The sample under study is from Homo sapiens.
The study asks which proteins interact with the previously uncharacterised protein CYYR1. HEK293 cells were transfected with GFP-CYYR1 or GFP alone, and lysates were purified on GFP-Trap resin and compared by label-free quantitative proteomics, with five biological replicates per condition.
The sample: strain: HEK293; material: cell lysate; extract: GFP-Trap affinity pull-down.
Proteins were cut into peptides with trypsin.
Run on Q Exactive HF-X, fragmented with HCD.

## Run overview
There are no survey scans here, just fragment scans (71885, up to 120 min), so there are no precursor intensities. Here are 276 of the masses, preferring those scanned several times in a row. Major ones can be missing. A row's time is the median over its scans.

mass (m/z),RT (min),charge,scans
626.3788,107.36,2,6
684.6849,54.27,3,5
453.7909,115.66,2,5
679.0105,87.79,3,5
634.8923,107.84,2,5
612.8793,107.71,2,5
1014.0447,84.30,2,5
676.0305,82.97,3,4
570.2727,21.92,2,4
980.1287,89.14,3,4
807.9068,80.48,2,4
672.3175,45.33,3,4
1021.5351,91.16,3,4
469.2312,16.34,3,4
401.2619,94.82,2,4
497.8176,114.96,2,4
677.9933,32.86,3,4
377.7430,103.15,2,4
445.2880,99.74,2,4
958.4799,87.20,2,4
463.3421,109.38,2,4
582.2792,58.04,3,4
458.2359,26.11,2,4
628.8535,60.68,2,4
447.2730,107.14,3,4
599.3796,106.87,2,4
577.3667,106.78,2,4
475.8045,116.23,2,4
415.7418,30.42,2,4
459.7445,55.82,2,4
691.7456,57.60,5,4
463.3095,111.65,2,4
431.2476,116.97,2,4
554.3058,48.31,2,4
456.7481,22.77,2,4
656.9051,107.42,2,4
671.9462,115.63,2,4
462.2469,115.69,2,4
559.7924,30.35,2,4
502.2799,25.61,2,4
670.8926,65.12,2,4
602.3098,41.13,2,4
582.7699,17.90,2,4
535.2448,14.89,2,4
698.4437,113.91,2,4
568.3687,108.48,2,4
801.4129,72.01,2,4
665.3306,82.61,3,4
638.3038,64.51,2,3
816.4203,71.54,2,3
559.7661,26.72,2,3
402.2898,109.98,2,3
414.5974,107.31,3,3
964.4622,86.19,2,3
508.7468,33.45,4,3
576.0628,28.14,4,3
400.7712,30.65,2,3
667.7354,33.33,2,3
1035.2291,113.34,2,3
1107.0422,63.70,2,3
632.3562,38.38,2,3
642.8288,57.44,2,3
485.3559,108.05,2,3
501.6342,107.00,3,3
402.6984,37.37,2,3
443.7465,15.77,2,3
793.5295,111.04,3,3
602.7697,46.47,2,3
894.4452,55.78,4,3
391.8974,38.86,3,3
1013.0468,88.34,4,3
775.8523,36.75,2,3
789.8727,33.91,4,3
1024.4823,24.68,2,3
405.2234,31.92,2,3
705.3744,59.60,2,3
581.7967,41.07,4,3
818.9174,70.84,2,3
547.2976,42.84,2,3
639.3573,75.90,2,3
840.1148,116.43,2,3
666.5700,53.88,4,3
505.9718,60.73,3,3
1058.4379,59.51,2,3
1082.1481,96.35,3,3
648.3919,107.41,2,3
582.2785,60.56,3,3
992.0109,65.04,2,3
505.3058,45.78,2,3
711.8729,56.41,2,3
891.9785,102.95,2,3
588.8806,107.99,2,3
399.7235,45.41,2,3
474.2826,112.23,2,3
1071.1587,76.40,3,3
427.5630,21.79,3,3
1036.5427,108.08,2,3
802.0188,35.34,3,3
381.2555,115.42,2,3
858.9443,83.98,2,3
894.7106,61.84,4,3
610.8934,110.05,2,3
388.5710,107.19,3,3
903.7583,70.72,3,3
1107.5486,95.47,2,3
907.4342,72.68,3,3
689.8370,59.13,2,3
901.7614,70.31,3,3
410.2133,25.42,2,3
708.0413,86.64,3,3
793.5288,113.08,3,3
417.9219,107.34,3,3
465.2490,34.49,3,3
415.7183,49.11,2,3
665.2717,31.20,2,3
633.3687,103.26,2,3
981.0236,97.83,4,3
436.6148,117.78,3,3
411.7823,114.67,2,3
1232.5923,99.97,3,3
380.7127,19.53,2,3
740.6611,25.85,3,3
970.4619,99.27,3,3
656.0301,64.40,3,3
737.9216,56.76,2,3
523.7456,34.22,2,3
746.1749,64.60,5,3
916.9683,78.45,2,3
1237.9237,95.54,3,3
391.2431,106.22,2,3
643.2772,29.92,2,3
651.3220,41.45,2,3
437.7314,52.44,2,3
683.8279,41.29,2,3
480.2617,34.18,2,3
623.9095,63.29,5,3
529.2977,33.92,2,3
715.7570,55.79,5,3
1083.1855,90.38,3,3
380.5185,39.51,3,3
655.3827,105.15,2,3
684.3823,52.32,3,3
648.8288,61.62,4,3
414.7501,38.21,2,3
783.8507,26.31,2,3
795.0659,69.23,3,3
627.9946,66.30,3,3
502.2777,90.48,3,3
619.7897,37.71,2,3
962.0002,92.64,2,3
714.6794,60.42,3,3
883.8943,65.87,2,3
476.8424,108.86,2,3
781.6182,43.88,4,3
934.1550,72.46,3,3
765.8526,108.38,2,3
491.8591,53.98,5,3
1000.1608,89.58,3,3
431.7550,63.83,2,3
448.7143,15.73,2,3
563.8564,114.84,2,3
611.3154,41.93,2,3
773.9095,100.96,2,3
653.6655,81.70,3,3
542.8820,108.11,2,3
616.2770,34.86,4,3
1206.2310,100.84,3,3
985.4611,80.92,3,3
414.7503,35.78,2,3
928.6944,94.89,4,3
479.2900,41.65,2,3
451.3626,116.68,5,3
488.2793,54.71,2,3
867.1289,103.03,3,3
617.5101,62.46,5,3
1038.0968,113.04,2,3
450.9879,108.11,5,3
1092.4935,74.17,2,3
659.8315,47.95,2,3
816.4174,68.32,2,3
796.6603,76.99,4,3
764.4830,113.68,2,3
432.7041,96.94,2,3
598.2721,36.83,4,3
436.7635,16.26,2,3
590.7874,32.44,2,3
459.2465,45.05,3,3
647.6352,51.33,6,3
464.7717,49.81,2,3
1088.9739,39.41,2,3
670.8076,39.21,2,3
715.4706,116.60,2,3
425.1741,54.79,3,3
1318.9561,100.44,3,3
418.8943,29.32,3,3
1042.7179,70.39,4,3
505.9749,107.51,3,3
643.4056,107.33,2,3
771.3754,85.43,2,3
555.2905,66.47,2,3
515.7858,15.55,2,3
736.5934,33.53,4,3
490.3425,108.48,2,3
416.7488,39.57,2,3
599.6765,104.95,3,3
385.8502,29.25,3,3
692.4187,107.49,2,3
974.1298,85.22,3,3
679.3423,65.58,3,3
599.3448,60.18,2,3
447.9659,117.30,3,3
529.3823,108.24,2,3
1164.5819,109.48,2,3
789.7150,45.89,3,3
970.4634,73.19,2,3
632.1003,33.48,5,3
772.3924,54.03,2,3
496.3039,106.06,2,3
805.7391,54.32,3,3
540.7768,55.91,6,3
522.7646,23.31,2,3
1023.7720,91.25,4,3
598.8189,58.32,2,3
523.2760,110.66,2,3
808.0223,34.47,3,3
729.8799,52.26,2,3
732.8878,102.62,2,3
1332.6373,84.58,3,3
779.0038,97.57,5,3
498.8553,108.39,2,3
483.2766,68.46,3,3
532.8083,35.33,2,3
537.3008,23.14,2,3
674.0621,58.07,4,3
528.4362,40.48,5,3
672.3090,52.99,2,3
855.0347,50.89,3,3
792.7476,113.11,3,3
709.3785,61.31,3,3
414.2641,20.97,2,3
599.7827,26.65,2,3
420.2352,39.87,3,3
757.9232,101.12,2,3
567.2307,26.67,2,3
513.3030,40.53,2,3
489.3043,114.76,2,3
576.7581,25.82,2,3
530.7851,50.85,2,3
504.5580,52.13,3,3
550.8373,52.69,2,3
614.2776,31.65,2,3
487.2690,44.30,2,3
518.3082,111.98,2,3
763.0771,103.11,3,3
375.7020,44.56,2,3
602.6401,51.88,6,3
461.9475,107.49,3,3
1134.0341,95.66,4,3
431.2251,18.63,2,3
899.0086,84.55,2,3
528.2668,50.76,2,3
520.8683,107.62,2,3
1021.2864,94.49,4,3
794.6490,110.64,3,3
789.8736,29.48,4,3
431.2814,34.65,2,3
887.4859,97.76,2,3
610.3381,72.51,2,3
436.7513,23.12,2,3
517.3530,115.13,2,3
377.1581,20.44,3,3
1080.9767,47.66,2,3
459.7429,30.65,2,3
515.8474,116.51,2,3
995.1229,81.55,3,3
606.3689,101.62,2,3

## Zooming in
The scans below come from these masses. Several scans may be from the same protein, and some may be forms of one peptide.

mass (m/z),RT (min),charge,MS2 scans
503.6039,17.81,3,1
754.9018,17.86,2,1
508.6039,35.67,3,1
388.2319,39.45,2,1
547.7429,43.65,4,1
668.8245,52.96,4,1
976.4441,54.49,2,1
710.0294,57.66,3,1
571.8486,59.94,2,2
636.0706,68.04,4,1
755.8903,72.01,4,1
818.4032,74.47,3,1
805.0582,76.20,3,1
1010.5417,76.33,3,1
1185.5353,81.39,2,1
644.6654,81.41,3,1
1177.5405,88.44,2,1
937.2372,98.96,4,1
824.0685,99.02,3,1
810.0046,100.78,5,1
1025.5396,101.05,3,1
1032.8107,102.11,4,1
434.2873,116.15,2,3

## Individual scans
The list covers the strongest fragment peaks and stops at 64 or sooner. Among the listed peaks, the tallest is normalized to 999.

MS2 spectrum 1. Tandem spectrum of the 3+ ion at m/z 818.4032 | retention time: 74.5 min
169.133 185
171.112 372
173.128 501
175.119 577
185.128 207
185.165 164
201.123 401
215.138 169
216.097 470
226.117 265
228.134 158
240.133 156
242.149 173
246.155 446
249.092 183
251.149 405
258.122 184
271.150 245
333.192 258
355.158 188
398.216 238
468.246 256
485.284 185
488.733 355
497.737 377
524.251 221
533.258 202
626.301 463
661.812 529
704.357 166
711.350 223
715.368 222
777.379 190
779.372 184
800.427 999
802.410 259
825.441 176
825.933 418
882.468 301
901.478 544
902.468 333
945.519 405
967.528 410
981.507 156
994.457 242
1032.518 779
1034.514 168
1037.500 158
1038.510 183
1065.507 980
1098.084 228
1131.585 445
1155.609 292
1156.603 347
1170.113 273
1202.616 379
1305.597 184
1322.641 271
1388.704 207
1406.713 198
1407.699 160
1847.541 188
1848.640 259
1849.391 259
Best candidate: NRPPGAADNTAWAVMTPQELWK [90%]
Protein: Clustered mitochondria protein homolog (CLUH, O75153)
Marked peaks:
333.192 → y2
800.427 → y6
901.478 → y7
1032.518 → y8
1131.585 → y9
1202.616 → y10
1388.704 → y11
271.150 → b2
779.372 → b8
994.457 → b10
497.737 → b10^2+
1065.507 → b11
533.258 → b11^2+
626.301 → b12^2+
1322.641 → b13
661.812 → b13^2+
711.350 → b14^2+
1034.514 → y19-H2O^2+
488.733 → b10-H2O^2+
524.251 → b11-H2O^2+
1305.597 → b13-NH3
171.112 → int AV
216.097 → int NT
226.117 → int PQ
258.122 → int AW
355.158 → int PQE
468.246 → int PQEL

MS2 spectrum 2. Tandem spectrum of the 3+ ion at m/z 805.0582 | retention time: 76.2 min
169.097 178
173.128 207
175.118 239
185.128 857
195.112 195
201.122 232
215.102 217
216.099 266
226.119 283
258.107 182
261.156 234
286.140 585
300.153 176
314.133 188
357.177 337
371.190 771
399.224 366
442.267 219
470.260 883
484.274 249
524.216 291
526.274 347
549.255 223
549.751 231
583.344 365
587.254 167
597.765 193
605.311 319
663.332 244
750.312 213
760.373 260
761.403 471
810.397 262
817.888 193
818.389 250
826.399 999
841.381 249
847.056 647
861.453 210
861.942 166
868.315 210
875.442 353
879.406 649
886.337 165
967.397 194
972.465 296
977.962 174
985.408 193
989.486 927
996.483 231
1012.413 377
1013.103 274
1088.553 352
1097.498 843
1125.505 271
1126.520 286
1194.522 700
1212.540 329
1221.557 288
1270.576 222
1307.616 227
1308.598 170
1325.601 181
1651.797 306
Best candidate: SQYAHYFDLSLVNNGVDETLK [99%]
Protein: 55 kDa erythrocyte membrane protein (MPP1, Q00013)
Marked peaks:
605.311 → y5
761.403 → y7
875.442 → y8
989.486 → y9
1088.553 → y10
216.099 → b2
587.254 → b5
750.312 → b6
1012.413 → b8
1125.505 → b9
1212.540 → b10
1325.601 → b11
972.465 → y9-NH3
1194.522 → b10-H2O
597.765 → b10-H2O^2+
1307.616 → b11-H2O
1308.598 → b11-NH3
817.888 → b14-H2O^2+
1097.498 → a9
818.389 → b14-H2O^2+ M+1
Probably mixed in: AIVDALPPPCESACTVPTDVDKWFHHQKN, 4+, precursor 805.39. Ions: b2 185.128, y2 261.156, b4 399.224, b5 470.260, y4 526.274, b6 583.344, y5 663.332, y6 810.397, y13 1651.797

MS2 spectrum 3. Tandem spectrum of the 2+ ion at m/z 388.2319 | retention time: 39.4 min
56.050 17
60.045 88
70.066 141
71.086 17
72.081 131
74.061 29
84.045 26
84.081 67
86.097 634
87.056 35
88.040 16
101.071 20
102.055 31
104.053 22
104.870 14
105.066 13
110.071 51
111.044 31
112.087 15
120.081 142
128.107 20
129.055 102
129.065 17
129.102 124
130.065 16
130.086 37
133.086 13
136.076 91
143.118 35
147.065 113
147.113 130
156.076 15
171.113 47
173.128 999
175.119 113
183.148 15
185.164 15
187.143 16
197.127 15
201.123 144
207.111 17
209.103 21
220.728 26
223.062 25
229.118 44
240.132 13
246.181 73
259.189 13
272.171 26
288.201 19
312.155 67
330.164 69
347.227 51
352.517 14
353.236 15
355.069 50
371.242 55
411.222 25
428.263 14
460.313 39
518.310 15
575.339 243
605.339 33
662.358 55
Best candidate: SIDLTVK [98%]
Protein: Dual E2 ubiquitin-conjugating enzyme/E3 ubiquitin-protein ligase BIRC6 (BIRC6, Q9NR09) (or a close relative)
Marked peaks:
147.113 → y1
246.181 → y2
347.227 → y3
460.313 → y4
575.339 → y5
201.123 → b2
129.102 → y1-H2O
130.086 → y1-NH3
411.222 → b4-H2O
60.045 → a1
173.128 → a2
229.118 → int ID
312.155 → int DLT-H2O
330.164 → int DLT
72.081 → imm V
74.061 → imm T
84.081 → imm K-NH3
86.097 → imm L/I
88.040 → imm D

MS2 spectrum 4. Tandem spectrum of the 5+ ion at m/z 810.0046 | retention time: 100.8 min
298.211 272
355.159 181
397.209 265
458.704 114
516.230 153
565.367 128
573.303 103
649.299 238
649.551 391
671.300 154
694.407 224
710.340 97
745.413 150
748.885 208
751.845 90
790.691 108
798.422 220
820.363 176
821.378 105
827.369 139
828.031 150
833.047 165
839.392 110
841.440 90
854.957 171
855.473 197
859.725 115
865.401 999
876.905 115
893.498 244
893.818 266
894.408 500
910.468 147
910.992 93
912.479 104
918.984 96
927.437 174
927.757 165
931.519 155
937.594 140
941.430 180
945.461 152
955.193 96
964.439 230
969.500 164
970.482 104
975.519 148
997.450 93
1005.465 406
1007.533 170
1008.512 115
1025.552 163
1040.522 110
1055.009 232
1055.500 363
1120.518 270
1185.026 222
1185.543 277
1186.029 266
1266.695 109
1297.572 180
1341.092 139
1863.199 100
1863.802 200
Best candidate: ILAPGIEPFSLQVSPQEMVQEIHQVLMDREDTCHR [99%]
Protein: Clustered mitochondria protein homolog (CLUH, O75153)
Marked peaks:
516.230 → y4
458.704 → y7^2+
751.845 → y12^2+
820.363 → y13^2+
876.905 → y14^2+
941.430 → y15^2+
1005.465 → y16^2+
1055.009 → y17^2+
1120.518 → y18^2+
1185.026 → y19^2+
833.047 → y20^3+
1297.572 → y21^2+
865.401 → y21^3+
1341.092 → y22^2+
894.408 → y22^3+
927.437 → y23^3+
298.211 → b3
565.367 → b6
694.407 → b7
1025.552 → b10
1266.695 → b12
1007.533 → b10-H2O
355.159 → int PQE
573.303 → int PFSLQ

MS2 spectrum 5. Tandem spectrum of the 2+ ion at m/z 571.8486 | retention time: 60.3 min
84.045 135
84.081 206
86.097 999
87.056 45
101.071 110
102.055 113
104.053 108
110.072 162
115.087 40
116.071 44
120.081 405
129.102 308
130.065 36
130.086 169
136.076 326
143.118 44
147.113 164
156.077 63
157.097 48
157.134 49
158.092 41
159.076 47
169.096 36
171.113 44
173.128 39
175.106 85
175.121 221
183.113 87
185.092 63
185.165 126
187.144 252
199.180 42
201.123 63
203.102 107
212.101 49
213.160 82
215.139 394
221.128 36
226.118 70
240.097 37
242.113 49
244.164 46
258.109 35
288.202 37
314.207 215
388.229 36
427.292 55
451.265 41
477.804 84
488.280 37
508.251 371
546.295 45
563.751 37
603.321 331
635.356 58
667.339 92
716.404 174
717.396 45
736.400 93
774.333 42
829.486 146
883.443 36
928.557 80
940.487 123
Best candidate: TLVLIGASGVGR [99%]
Protein: 55 kDa erythrocyte membrane protein (MPP1, Q00013)
Marked peaks:
175.121 → y1
388.229 → y4
546.295 → y6
603.321 → y7
716.404 → y8
829.486 → y9
928.557 → y10
215.139 → b2
314.207 → b3
427.292 → b4
158.092 → y1-NH3
187.144 → a2
86.097 → imm L/I

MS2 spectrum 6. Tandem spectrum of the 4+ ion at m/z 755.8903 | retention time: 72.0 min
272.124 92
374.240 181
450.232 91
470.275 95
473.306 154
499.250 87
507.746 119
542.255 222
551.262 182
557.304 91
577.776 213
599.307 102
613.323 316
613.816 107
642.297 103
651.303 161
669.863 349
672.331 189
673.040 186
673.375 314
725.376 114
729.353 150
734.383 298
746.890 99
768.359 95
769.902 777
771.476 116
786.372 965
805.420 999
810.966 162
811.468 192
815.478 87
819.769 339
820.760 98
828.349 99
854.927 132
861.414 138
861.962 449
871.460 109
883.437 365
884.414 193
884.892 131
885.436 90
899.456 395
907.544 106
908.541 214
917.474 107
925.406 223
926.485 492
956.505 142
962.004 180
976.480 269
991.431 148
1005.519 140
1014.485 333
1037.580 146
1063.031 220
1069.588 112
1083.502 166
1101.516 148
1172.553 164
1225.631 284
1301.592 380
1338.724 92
Best candidate: ALKENITDAIWGSESNYEAIKEGVNIR [60%]
Protein: Nuclear pore complex protein Nup133 (NUP133, Q8WUM0), if the peptide is right
Marked peaks:
815.478 → y7
746.890 → y13^2+
854.927 → y15^2+
883.437 → y16^2+
976.480 → y17^2+
956.505 → b9
1069.588 → b10
Probably mixed in: RLEASDGGLDSAELAAELGMEHQAVVGAVK, 4+, precursor 756.63. Ions: y4 374.240, b4 470.275, y5 473.306, b5 557.304, b6 672.331, b7 729.353, y8 771.476, b8 786.372, b9 899.456, b10 1014.485, b11 1101.516, b12 1172.553, y12 1225.631, b13 1301.592, y13 1338.724

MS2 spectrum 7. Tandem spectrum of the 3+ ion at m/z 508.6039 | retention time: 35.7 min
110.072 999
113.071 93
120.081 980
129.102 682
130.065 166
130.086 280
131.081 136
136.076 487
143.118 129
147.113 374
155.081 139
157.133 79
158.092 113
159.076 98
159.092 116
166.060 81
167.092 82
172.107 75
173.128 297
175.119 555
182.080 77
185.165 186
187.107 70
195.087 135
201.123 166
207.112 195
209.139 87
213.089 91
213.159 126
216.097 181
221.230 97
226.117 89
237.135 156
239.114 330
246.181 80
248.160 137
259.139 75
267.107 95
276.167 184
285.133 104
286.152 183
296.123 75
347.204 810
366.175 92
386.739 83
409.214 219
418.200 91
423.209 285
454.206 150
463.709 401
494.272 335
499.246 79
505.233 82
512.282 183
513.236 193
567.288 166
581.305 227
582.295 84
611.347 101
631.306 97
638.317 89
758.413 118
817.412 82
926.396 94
Best candidate: THSQLAQFVHEVK [99%]
Protein: ATP-dependent DNA helicase DDX11 (DDX11, Q96FC9) (or a close relative)
Marked peaks:
147.113 → y1
246.181 → y2
512.282 → y4
611.347 → y5
758.413 → y6
239.114 → b2
454.206 → b4
567.288 → b5
129.102 → y1-H2O
130.086 → y1-NH3
494.272 → y4-H2O
631.306 → b11-NH3^2+
366.175 → int VHE
110.072 → imm H
120.081 → imm F

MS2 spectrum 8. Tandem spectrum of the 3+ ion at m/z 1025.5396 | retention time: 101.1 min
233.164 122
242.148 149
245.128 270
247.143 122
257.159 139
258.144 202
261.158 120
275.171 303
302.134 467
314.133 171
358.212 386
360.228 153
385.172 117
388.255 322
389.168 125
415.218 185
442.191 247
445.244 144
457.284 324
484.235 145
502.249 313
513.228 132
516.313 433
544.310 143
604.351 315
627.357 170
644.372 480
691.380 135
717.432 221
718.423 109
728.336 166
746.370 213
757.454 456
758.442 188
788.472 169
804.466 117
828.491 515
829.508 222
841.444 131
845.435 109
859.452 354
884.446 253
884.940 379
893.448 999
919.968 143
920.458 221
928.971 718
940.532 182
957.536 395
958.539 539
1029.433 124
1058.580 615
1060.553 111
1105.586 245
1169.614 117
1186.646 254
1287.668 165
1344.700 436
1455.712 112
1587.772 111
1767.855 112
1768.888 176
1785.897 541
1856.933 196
Best candidate: TAELSPFIVFIAPTDQGTQTEALQQLQK [99%]
Protein: 55 kDa erythrocyte membrane protein (MPP1, Q00013)
Marked peaks:
275.171 → y2
388.255 → y3
516.313 → y4
644.372 → y5
757.454 → y6
828.491 → y7
957.536 → y8
1058.580 → y9
1186.646 → y10
1344.700 → y12
1785.897 → y16
893.448 → y16^2+
1856.933 → y17
928.971 → y17^2+
302.134 → b3
415.218 → b4
502.249 → b5
746.370 → b7
859.452 → b8
1105.586 → b10
257.159 → y2-H2O
258.144 → y2-NH3
1169.614 → y10-NH3
884.446 → y16-H2O^2+
884.940 → y16-NH3^2+
919.968 → y17-H2O^2+
920.458 → y17-NH3^2+
484.235 → b5-H2O
841.444 → b8-H2O
233.164 → int FI-CO
242.148 → int LQ
245.128 → int PF
247.143 → int VF
261.158 → int FI
314.133 → int PTD
358.212 → int PFI
360.228 → int FIV
385.172 → int APTD
442.191 → int PTDQ
445.244 → int LSPF
604.351 → int PFIVF
717.432 → int PFIVFI

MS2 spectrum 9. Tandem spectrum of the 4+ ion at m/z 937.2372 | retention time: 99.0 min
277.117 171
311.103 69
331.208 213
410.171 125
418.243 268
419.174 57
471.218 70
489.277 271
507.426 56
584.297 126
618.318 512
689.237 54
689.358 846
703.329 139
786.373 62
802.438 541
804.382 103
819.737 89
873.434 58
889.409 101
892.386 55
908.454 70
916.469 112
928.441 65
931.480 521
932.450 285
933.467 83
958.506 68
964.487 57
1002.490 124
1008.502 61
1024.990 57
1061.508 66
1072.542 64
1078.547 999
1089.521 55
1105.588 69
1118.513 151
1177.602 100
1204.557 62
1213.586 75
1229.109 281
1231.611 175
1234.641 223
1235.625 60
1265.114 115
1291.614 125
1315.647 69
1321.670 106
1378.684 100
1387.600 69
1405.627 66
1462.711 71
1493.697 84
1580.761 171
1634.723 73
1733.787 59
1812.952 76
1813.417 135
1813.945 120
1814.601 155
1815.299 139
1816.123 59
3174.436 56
Best candidate: TAELSPFIVFIAPTDQGTQTEALQQLQKDSEAIR [60%]
Protein: 55 kDa erythrocyte membrane protein (MPP1, Q00013), if the peptide is right
Marked peaks:
1008.502 → y18^2+
1072.542 → y19^2+
1229.109 → y22^2+
819.737 → y22^3+
958.506 → b9
1105.588 → b10
1813.945 → y33-H2O^2+
Probably mixed in: SAAPGSLGYQWLSDGSGVFEIAEASGVR, 3+, precursor 937.79. Ions: y3 331.208, b6 471.218, y5 489.277, b7 584.297, y6 618.318, y8 802.438, b9 804.382, y9 931.480, y10 1078.547, b11 1118.513, y11 1177.602, y13 1321.670, y14 1378.684, b17 1634.723, b18 1733.787

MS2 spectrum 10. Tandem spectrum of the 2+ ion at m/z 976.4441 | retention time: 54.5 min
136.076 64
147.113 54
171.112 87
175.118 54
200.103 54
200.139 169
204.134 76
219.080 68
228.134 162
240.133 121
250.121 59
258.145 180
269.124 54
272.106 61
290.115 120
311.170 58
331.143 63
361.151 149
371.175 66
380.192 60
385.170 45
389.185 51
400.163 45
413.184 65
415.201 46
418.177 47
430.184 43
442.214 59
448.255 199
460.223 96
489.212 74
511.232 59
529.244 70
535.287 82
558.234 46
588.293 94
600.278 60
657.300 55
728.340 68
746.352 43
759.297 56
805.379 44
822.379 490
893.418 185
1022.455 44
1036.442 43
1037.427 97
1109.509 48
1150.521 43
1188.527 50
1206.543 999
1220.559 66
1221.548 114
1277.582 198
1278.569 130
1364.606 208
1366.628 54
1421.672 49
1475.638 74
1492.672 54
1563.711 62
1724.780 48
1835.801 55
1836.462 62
Best candidate: VASMAQSAPSEAPSCSPFGK [99%]
Protein: 55 kDa erythrocyte membrane protein (MPP1, Q00013)
Marked peaks:
147.113 → y1
204.134 → y2
448.255 → y4
535.287 → y5
822.379 → y8
893.418 → y9
1022.455 → y10
1206.543 → y12
1277.582 → y13
1364.606 → y14
1492.672 → y15
1563.711 → y16
171.112 → b2
258.145 → b3
389.185 → b4
460.223 → b5
746.352 → b8
1188.527 → y12-H2O
1475.638 → y15-NH3
1835.801 → y19-NH3
240.133 → b3-H2O
371.175 → b4-H2O
442.214 → b5-H2O
657.300 → b7-H2O
728.340 → b8-H2O
200.103 → int AQ
219.080 → int SM
272.106 → int ASM-H2O
290.115 → int ASM
331.143 → int MAQ
361.151 → int ASMA
385.170 → int APSE
418.177 → int SMAQ

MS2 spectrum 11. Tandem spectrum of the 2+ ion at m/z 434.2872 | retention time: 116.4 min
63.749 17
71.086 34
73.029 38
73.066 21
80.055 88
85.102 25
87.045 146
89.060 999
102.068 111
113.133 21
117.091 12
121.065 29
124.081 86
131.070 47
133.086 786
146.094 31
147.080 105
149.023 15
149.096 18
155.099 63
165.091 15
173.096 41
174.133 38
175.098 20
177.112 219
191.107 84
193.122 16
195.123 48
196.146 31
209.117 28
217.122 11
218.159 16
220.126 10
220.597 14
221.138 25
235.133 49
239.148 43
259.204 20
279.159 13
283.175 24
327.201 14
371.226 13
Best candidate: unknown

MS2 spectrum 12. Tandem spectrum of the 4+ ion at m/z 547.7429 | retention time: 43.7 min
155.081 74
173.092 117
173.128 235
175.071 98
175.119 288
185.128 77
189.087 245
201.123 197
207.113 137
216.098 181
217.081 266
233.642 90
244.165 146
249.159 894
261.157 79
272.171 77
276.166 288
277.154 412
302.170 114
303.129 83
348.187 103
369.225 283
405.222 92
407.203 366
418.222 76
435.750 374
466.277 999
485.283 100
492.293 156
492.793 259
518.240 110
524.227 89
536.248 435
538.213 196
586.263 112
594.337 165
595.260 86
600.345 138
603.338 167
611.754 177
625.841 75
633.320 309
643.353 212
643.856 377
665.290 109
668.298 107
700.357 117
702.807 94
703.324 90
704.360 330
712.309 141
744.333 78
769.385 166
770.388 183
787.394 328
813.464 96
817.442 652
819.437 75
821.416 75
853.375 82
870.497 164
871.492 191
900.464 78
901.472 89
Best candidate: SEEDGKEYHFISTEEMTR [99%]
Protein: 55 kDa erythrocyte membrane protein (MPP1, Q00013)
Marked peaks:
175.119 → y1
276.166 → y2
407.203 → y3
536.248 → y4
665.290 → y5
853.375 → y7
217.081 → b2
611.754 → b10^2+
668.298 → b11^2+
518.240 → y4-H2O
702.807 → b12-H2O^2+
189.087 → a2
302.170 → int IST
Probably mixed in: KLASQGDSISSQLGPIHPPPR, 4+, precursor 547.05. Ions: y2 272.171, y3 369.225, y4 466.277, y5 603.338, b7 700.357, b8 787.394, y8 870.497

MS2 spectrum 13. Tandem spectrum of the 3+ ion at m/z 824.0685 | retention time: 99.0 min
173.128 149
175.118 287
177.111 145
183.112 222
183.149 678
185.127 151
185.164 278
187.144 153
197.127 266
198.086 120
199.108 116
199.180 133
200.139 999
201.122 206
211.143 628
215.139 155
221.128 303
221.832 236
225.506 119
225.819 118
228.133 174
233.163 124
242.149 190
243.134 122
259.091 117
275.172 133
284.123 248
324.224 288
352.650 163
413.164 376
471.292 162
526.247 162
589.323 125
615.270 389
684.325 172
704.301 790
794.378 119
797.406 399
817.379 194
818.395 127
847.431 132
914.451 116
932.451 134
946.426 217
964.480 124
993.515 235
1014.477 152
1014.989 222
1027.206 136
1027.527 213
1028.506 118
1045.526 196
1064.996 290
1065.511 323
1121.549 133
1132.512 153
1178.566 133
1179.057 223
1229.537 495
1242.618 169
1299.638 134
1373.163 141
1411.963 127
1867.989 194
Best candidate: TFPPDLNFLPVPGEELPEECAR [90%]
Protein: Clustered mitochondria protein homolog (CLUH, O75153)
Marked peaks:
175.118 → y1
704.301 → y6
352.650 → y6^2+
817.379 → y7
946.426 → y8
1132.512 → y10
1229.537 → y11
615.270 → y11^2+
1014.477 → y18^2+
932.451 → b8
1045.526 → b9
914.451 → b8-H2O
1027.527 → b9-H2O
1028.506 → b9-NH3
221.128 → a2
818.395 → precursor-NH3^3+
284.123 → int PGE
413.164 → int PGEE
526.247 → int PGEEL
684.325 → int PPDLNF

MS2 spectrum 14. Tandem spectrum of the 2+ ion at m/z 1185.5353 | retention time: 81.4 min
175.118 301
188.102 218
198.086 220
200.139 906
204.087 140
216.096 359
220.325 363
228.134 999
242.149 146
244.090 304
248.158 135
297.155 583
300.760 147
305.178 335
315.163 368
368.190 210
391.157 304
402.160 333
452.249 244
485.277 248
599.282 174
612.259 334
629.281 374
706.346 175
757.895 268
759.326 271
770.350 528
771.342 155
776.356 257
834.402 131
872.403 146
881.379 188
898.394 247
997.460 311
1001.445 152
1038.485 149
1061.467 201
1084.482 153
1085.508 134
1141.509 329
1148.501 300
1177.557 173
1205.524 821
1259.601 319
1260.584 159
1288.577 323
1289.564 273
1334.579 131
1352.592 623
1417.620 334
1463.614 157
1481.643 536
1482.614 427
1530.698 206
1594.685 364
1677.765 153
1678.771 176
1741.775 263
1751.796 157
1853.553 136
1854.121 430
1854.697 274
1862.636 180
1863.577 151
Best candidate: NISANEFLEFGSYQGNM[+15.9949]FGTK [99%]
Protein: 55 kDa erythrocyte membrane protein (MPP1, Q00013)
Marked peaks:
248.158 → y2
305.178 → y3
452.249 → y4
599.282 → y5
770.350 → y7
898.394 → y8
1061.467 → y9
1148.501 → y10
1205.524 → y11
1352.592 → y12
1481.643 → y13
1741.775 → y15
228.134 → b2
315.163 → b3
629.281 → b6
776.356 → b7
706.346 → y7-CH4SO
834.402 → y8-CH4SO
881.379 → y8-NH3
1334.579 → y12-H2O
1463.614 → y13-H2O
297.155 → b3-H2O
368.190 → b4-H2O
612.259 → b6-NH3
759.326 → b7-NH3
872.403 → b8-NH3
1001.445 → b9-NH3
200.139 → a2
216.096 → int NE-CO
244.090 → int NE
391.157 → int NEF
402.160 → int SANE

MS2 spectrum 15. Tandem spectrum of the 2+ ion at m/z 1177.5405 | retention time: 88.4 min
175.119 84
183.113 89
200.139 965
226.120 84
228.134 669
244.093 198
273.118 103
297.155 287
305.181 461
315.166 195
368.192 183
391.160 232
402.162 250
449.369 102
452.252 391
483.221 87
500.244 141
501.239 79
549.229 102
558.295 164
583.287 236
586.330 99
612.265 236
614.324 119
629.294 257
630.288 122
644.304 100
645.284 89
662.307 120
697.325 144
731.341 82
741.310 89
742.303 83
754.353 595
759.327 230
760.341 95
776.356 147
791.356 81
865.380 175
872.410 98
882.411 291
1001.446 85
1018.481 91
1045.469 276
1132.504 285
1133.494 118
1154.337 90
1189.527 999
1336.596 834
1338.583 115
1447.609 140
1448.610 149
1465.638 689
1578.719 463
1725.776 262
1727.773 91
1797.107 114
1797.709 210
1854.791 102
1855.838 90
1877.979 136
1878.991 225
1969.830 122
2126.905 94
Relative to scan 14, the neutral mass is about 15.99 Da lighter. The peaks in common include that scan's b2, b3, b6, b7, y3 and y4. Shifted by that mass: scan 14's y5 to 583.287, y7 to 754.353, y8 to 882.411, y9 to 1045.469, y10 to 1132.504.
Best candidate: NISANEFLEFGSYQGNMFGTK [99%]
Protein: 55 kDa erythrocyte membrane protein (MPP1, Q00013)
Marked peaks:
305.181 → y3
452.252 → y4
583.287 → y5
697.325 → y6
754.353 → y7
882.411 → y8
1045.469 → y9
1132.504 → y10
1189.527 → y11
1336.596 → y12
1465.638 → y13
1578.719 → y14
1725.776 → y15
228.134 → b2
315.166 → b3
500.244 → b5
629.294 → b6
776.356 → b7
1018.481 → b9
865.380 → y8-NH3
1448.610 → y13-NH3
297.155 → b3-H2O
368.192 → b4-H2O
483.221 → b5-NH3
612.265 → b6-NH3
759.327 → b7-NH3
872.410 → b8-NH3
1001.446 → b9-NH3
200.139 → a2
244.093 → int NE
273.118 → int SAN
391.160 → int NEF
402.162 → int SANE

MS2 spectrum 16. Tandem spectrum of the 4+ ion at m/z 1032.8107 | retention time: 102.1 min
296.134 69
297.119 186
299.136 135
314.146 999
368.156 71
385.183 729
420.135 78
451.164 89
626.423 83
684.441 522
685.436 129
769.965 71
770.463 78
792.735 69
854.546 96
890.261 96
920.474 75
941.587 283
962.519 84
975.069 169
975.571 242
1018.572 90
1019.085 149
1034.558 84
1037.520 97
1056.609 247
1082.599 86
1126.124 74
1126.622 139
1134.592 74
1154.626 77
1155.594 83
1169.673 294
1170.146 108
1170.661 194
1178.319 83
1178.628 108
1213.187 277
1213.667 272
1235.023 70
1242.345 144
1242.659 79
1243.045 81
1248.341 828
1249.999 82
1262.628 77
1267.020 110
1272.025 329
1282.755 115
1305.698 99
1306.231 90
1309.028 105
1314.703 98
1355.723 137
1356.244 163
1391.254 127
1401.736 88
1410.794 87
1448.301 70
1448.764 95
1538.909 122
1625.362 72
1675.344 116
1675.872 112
Best candidate: NAQAPLALTESHLATLASSSQ[+0.9840]SPEAIKQLLDSGLPSLLVR [55%]; or NAQAPLALTESHLATLASSSQSPEAIKQ[+0.9840]LLDSGLPSLLVR [15%]
Protein: Dual E2 ubiquitin-conjugating enzyme/E3 ubiquitin-protein ligase BIRC6 (BIRC6, Q9NR09), if the peptide is right
Marked peaks, assuming the first:
684.441 → y6
854.546 → y8
941.587 → y9
1056.609 → y10
1169.673 → y11
1282.755 → y12
1538.909 → y14
769.965 → y14^2+
975.069 → y18^2+
1018.572 → y19^2+
1126.622 → y21^2+
1170.146 → y22^2+
1213.667 → y23^2+
1305.698 → y25^2+
1356.244 → y26^2+
1448.301 → y28^2+
1178.628 → y34^3+
314.146 → b3
385.183 → b4
296.134 → b3-H2O
297.119 → b3-NH3
368.156 → b4-NH3
770.463 → y14^2+ M+1
975.571 → y18^2+ M+1

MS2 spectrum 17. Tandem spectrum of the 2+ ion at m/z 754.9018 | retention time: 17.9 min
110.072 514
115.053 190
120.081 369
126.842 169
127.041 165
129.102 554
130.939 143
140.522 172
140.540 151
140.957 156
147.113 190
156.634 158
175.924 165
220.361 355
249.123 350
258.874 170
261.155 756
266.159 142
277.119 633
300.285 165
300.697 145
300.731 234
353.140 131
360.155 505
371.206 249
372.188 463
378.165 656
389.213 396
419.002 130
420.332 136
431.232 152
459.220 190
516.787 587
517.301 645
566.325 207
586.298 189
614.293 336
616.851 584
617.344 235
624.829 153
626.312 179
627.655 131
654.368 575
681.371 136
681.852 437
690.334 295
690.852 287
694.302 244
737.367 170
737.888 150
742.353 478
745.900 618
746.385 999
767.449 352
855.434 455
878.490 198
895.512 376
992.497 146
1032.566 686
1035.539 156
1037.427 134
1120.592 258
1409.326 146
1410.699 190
Best candidate: FETVHQIHKQNK [99%]
Protein: 55 kDa erythrocyte membrane protein (MPP1, Q00013)
Marked peaks:
147.113 → y1
261.155 → y2
389.213 → y3
517.301 → y4
654.368 → y5
767.449 → y6
895.512 → y7
1032.566 → y8
516.787 → y8^2+
566.325 → y9^2+
616.851 → y10^2+
681.371 → y11^2+
277.119 → b2
378.165 → b3
614.293 → b5
742.353 → b6
855.434 → b7
992.497 → b8
1120.592 → b9
624.829 → b10^2+
681.852 → b11^2+
129.102 → y1-H2O
371.206 → y3-H2O
372.188 → y3-NH3
878.490 → y7-NH3
360.155 → b3-H2O
459.220 → b4-H2O
249.123 → a2
586.298 → a5
745.900 → precursor-H2O^2+
746.385 → precursor-NH3^2+
110.072 → imm H
120.081 → imm F

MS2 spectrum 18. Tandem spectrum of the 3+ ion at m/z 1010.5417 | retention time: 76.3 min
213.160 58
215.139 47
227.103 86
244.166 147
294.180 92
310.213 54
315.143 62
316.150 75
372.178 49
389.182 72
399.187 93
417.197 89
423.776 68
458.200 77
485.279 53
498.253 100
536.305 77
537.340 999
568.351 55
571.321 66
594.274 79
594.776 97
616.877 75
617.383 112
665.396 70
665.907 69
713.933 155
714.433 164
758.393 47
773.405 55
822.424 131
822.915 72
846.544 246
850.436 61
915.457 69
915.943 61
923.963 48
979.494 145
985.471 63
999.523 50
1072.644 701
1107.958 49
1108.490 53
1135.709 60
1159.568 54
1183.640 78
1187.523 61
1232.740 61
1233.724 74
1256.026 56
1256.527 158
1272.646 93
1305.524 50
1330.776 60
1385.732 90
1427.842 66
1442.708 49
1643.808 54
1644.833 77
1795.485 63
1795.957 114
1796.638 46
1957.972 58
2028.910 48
Best candidate: SDLTVKEKEELIEEWQPEPLVPPVPK [90%]
Protein: Serine palmitoyltransferase 1 (SPTLC1, O15269)
Marked peaks:
244.166 → y2
537.340 → y5
846.544 → y8
423.776 → y8^2+
1072.644 → y10
316.150 → b3
417.197 → b4
773.405 → b7
1159.568 → b10
1385.732 → b12
822.424 → b14^2+
915.457 → b15^2+
1957.972 → b16
979.494 → b16^2+
399.187 → b4-H2O
498.253 → b5-H2O
213.160 → int LV
215.139 → int LT
227.103 → int PE
294.180 → int VPP
310.213 → int PLV
315.143 → int WQ
372.178 → int EEL
536.305 → int PEPLV

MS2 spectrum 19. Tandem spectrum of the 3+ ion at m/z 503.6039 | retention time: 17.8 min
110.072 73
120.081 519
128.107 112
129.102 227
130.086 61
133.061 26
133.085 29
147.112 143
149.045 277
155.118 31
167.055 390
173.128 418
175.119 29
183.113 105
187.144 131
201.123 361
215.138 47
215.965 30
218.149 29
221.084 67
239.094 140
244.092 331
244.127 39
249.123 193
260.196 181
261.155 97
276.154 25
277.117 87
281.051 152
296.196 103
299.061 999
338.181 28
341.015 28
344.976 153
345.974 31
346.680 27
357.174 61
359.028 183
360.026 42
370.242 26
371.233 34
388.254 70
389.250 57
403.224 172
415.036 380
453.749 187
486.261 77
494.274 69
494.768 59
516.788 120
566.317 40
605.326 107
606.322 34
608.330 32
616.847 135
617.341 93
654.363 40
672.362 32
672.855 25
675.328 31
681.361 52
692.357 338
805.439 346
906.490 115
The same neutral mass as scan 17, at another charge and at about the same time. The peaks in common include scan 17's b2, y1, y2, y5, y8^2+, y9^2+, y10^2+ and y11^2+.
Best candidate: FETVHQIHKQNK [99%]
Protein: 55 kDa erythrocyte membrane protein (MPP1, Q00013)
Marked peaks:
147.112 → y1
261.155 → y2
654.363 → y5
516.788 → y8^2+
566.317 → y9^2+
616.847 → y10^2+
681.361 → y11^2+
277.117 → b2
129.102 → y1-H2O
130.086 → y1-NH3
244.127 → y2-NH3
608.330 → y10-NH3^2+
672.362 → y11-H2O^2+
672.855 → b11-H2O^2+
249.123 → a2
110.072 → imm H
120.081 → imm F

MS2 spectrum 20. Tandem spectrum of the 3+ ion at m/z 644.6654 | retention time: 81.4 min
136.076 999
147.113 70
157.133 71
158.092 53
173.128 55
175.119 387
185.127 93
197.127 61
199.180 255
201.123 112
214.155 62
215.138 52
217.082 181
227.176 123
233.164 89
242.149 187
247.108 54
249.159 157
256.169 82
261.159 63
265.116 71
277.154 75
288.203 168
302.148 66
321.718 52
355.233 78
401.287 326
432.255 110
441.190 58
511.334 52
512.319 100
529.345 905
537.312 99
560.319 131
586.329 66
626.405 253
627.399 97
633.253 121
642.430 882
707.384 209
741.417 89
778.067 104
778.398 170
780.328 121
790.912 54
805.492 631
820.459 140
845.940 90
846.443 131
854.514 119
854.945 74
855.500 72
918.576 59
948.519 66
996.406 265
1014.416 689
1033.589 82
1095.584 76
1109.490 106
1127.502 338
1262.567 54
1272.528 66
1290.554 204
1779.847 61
Best candidate: EYDRSFTDLYIQIIR [99%]
Protein: Atypical kinase COQ8A, mitochondrial (COQ8A, Q8NI60)
Marked peaks:
175.119 → y1
288.203 → y2
401.287 → y3
529.345 → y4
642.430 → y5
321.718 → y5^2+
805.492 → y6
918.576 → y7
1014.416 → b8
1127.502 → b9
1290.554 → b10
158.092 → y1-NH3
511.334 → y4-H2O
512.319 → y4-NH3
780.328 → b6-H2O
441.190 → b7-H2O^2+
996.406 → b8-H2O
1109.490 → b9-H2O
265.116 → a2
1262.567 → a10
199.180 → int II-CO
214.155 → int IQ-CO
217.082 → int TD
227.176 → int II
242.149 → int IQ
249.159 → int LY-CO
277.154 → int LY
355.233 → int IQI
136.076 → imm Y

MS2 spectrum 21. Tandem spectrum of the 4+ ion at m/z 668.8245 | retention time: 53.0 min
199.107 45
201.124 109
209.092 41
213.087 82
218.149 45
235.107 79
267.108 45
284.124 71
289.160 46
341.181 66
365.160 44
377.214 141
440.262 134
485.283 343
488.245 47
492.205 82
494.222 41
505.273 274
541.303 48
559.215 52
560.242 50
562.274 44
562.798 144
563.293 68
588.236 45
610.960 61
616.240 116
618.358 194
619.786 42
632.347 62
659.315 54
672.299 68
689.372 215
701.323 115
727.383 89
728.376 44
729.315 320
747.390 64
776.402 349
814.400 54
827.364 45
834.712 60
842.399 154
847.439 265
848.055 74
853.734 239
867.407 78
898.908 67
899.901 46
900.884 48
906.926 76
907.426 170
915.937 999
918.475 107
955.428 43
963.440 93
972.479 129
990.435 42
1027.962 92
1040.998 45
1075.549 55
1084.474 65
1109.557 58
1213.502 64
Best candidate: LGYEEHIPGQTRDWNEELQTTR [99%]
Protein: Clustered mitochondria protein homolog (CLUH, O75153)
Marked peaks:
377.214 → y3
505.273 → y4
618.358 → y5
747.390 → y6
867.407 → y14^2+
915.937 → y15^2+
610.960 → y15^3+
972.479 → y16^2+
1040.998 → y17^2+
834.712 → y20^3+
853.734 → y21^3+
729.315 → b6
365.160 → b6^2+
842.399 → b7
898.908 → b15^2+
963.440 → b16^2+
1027.962 → b17^2+
488.245 → y4-NH3
906.926 → y15-H2O^2+
907.426 → y15-NH3^2+
701.323 → a6
814.400 → a7
267.108 → int EH
559.215 → int YEEH

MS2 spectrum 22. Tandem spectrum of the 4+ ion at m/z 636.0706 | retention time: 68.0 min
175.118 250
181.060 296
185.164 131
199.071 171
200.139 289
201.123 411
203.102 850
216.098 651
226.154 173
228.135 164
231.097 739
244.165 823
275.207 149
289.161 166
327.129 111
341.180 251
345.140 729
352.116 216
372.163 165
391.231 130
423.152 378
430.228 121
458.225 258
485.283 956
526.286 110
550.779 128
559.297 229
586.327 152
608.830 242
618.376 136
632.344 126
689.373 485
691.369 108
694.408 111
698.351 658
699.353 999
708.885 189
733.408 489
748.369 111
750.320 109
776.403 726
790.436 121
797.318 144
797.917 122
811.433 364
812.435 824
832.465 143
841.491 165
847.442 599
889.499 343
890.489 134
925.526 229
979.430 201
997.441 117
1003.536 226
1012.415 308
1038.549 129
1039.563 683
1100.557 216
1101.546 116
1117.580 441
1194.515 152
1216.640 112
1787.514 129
Against scan 2, this peptide measures about 128.10 Da heavier. Shared peaks include scan 2's b2, b6 and b8. Shifted by that mass: scan 2's y5 to 733.408 (y6 here), y7 to 889.499 (y8 here), y8 to 1003.536 (y9 here), y9 to 1117.580 (y10 here), y10 to 1216.640 (y11 here).
Best candidate: SQYAHYFDLSLVNNGVDETLKK [99%]
Protein: 55 kDa erythrocyte membrane protein (MPP1, Q00013)
Marked peaks:
275.207 → y2
618.376 → y5
733.408 → y6
832.465 → y7
889.499 → y8
1003.536 → y9
1117.580 → y10
559.297 → y10^2+
1216.640 → y11
608.830 → y11^2+
708.885 → y13^2+
216.098 → b2
750.320 → b6
1012.415 → b8
1100.557 → y10-NH3
550.779 → y10-NH3^2+
199.071 → b2-NH3
1194.515 → b10-H2O
372.163 → int YAH
Probably mixed in: TENLLGSYFPK, 2+, precursor 634.83. Ions: b2 231.097, y2 244.165, b3 345.140, y3 391.231, b4 458.225, y6 698.351, y7 811.433

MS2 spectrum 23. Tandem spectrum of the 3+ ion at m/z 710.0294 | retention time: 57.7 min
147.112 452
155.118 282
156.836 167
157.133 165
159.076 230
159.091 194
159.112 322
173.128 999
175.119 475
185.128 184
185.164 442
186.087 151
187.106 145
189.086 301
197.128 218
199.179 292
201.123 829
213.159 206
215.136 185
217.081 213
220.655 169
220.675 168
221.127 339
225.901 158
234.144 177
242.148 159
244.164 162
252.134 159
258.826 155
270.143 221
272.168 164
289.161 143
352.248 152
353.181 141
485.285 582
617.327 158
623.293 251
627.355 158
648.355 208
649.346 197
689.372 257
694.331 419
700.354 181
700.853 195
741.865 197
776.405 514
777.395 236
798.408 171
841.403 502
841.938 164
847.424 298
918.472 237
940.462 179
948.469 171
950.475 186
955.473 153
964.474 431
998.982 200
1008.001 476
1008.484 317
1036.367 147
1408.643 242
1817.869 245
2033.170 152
Best candidate: LSSGTSLLDKDGIFANSTSSK [99%]
Protein: Unconventional myosin-IXa (MYO9A, B2RTY4)
Marked peaks:
147.112 → y1
234.144 → y2
623.293 → y6
694.331 → y7
841.403 → y8
741.865 → y14^2+
798.408 → y15^2+
841.938 → y16^2+
964.474 → y19^2+
1008.001 → y20^2+
201.123 → b2
955.473 → y19-H2O^2+
998.982 → y20-H2O^2+
270.143 → b3-H2O
173.128 → a2

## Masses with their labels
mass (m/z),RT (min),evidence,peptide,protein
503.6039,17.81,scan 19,FETVHQIHKQNK,MPP1
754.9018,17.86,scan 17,FETVHQIHKQNK,MPP1
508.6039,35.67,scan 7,THSQLAQFVHEVK,DDX11 (or a close relative)
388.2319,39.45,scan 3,SIDLTVK,BIRC6 (or a close relative)
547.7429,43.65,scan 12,SEEDGKEYHFISTEEMTR,MPP1
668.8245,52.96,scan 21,LGYEEHIPGQTRDWNEELQTTR,CLUH
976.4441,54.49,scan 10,VASMAQSAPSEAPSCSPFGK,MPP1
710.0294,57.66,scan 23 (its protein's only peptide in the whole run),LSSGTSLLDKDGIFANSTSSK,MYO9A (rests on one peptide)
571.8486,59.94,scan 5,TLVLIGASGVGR,MPP1
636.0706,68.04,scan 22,SQYAHYFDLSLVNNGVDETLKK,MPP1
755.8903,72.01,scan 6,ALKENITDAIWGSESNYEAIKEGVNIR (uncertain),"NUP133, if the peptide is right"
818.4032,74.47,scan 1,NRPPGAADNTAWAVMTPQELWK,CLUH
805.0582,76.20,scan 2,SQYAHYFDLSLVNNGVDETLK,MPP1
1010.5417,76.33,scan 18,SDLTVKEKEELIEEWQPEPLVPPVPK,SPTLC1
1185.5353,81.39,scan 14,NISANEFLEFGSYQGNM[+15.9949]FGTK,MPP1
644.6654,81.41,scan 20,EYDRSFTDLYIQIIR,COQ8A
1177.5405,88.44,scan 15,NISANEFLEFGSYQGNMFGTK,MPP1
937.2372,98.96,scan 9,TAELSPFIVFIAPTDQGTQTEALQQLQKDSEAIR (uncertain),"MPP1, if the peptide is right"
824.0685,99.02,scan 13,TFPPDLNFLPVPGEELPEECAR,CLUH
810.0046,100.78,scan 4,ILAPGIEPFSLQVSPQEMVQEIHQVLMDREDTCHR,CLUH
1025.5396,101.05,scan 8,TAELSPFIVFIAPTDQGTQTEALQQLQK,MPP1
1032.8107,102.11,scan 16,NAQAPLALTESHLATLASSSQ[+0.9840]SPEAIKQLLDSGLPSLLVR (uncertain),"BIRC6, if the peptide is right"
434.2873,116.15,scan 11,not assigned,-

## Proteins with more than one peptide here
- Scans 1, 4, 13 and 21: 4 peptides of Clustered mitochondria protein homolog (CLUH, O75153). These scans cover residues 52-86, 344-365, 569-590 and 875-896 of its 1309 residues.
- Scans 2, 5, 8, 10, 12, 14, 15, 17, 19 and 22: 8 peptides of 55 kDa erythrocyte membrane protein (MPP1, Q00013). These scans cover residues 228-247, 284-295, 324-374, 390-417 and 424-445 of its 466 residues. Scan 9 may belong here too.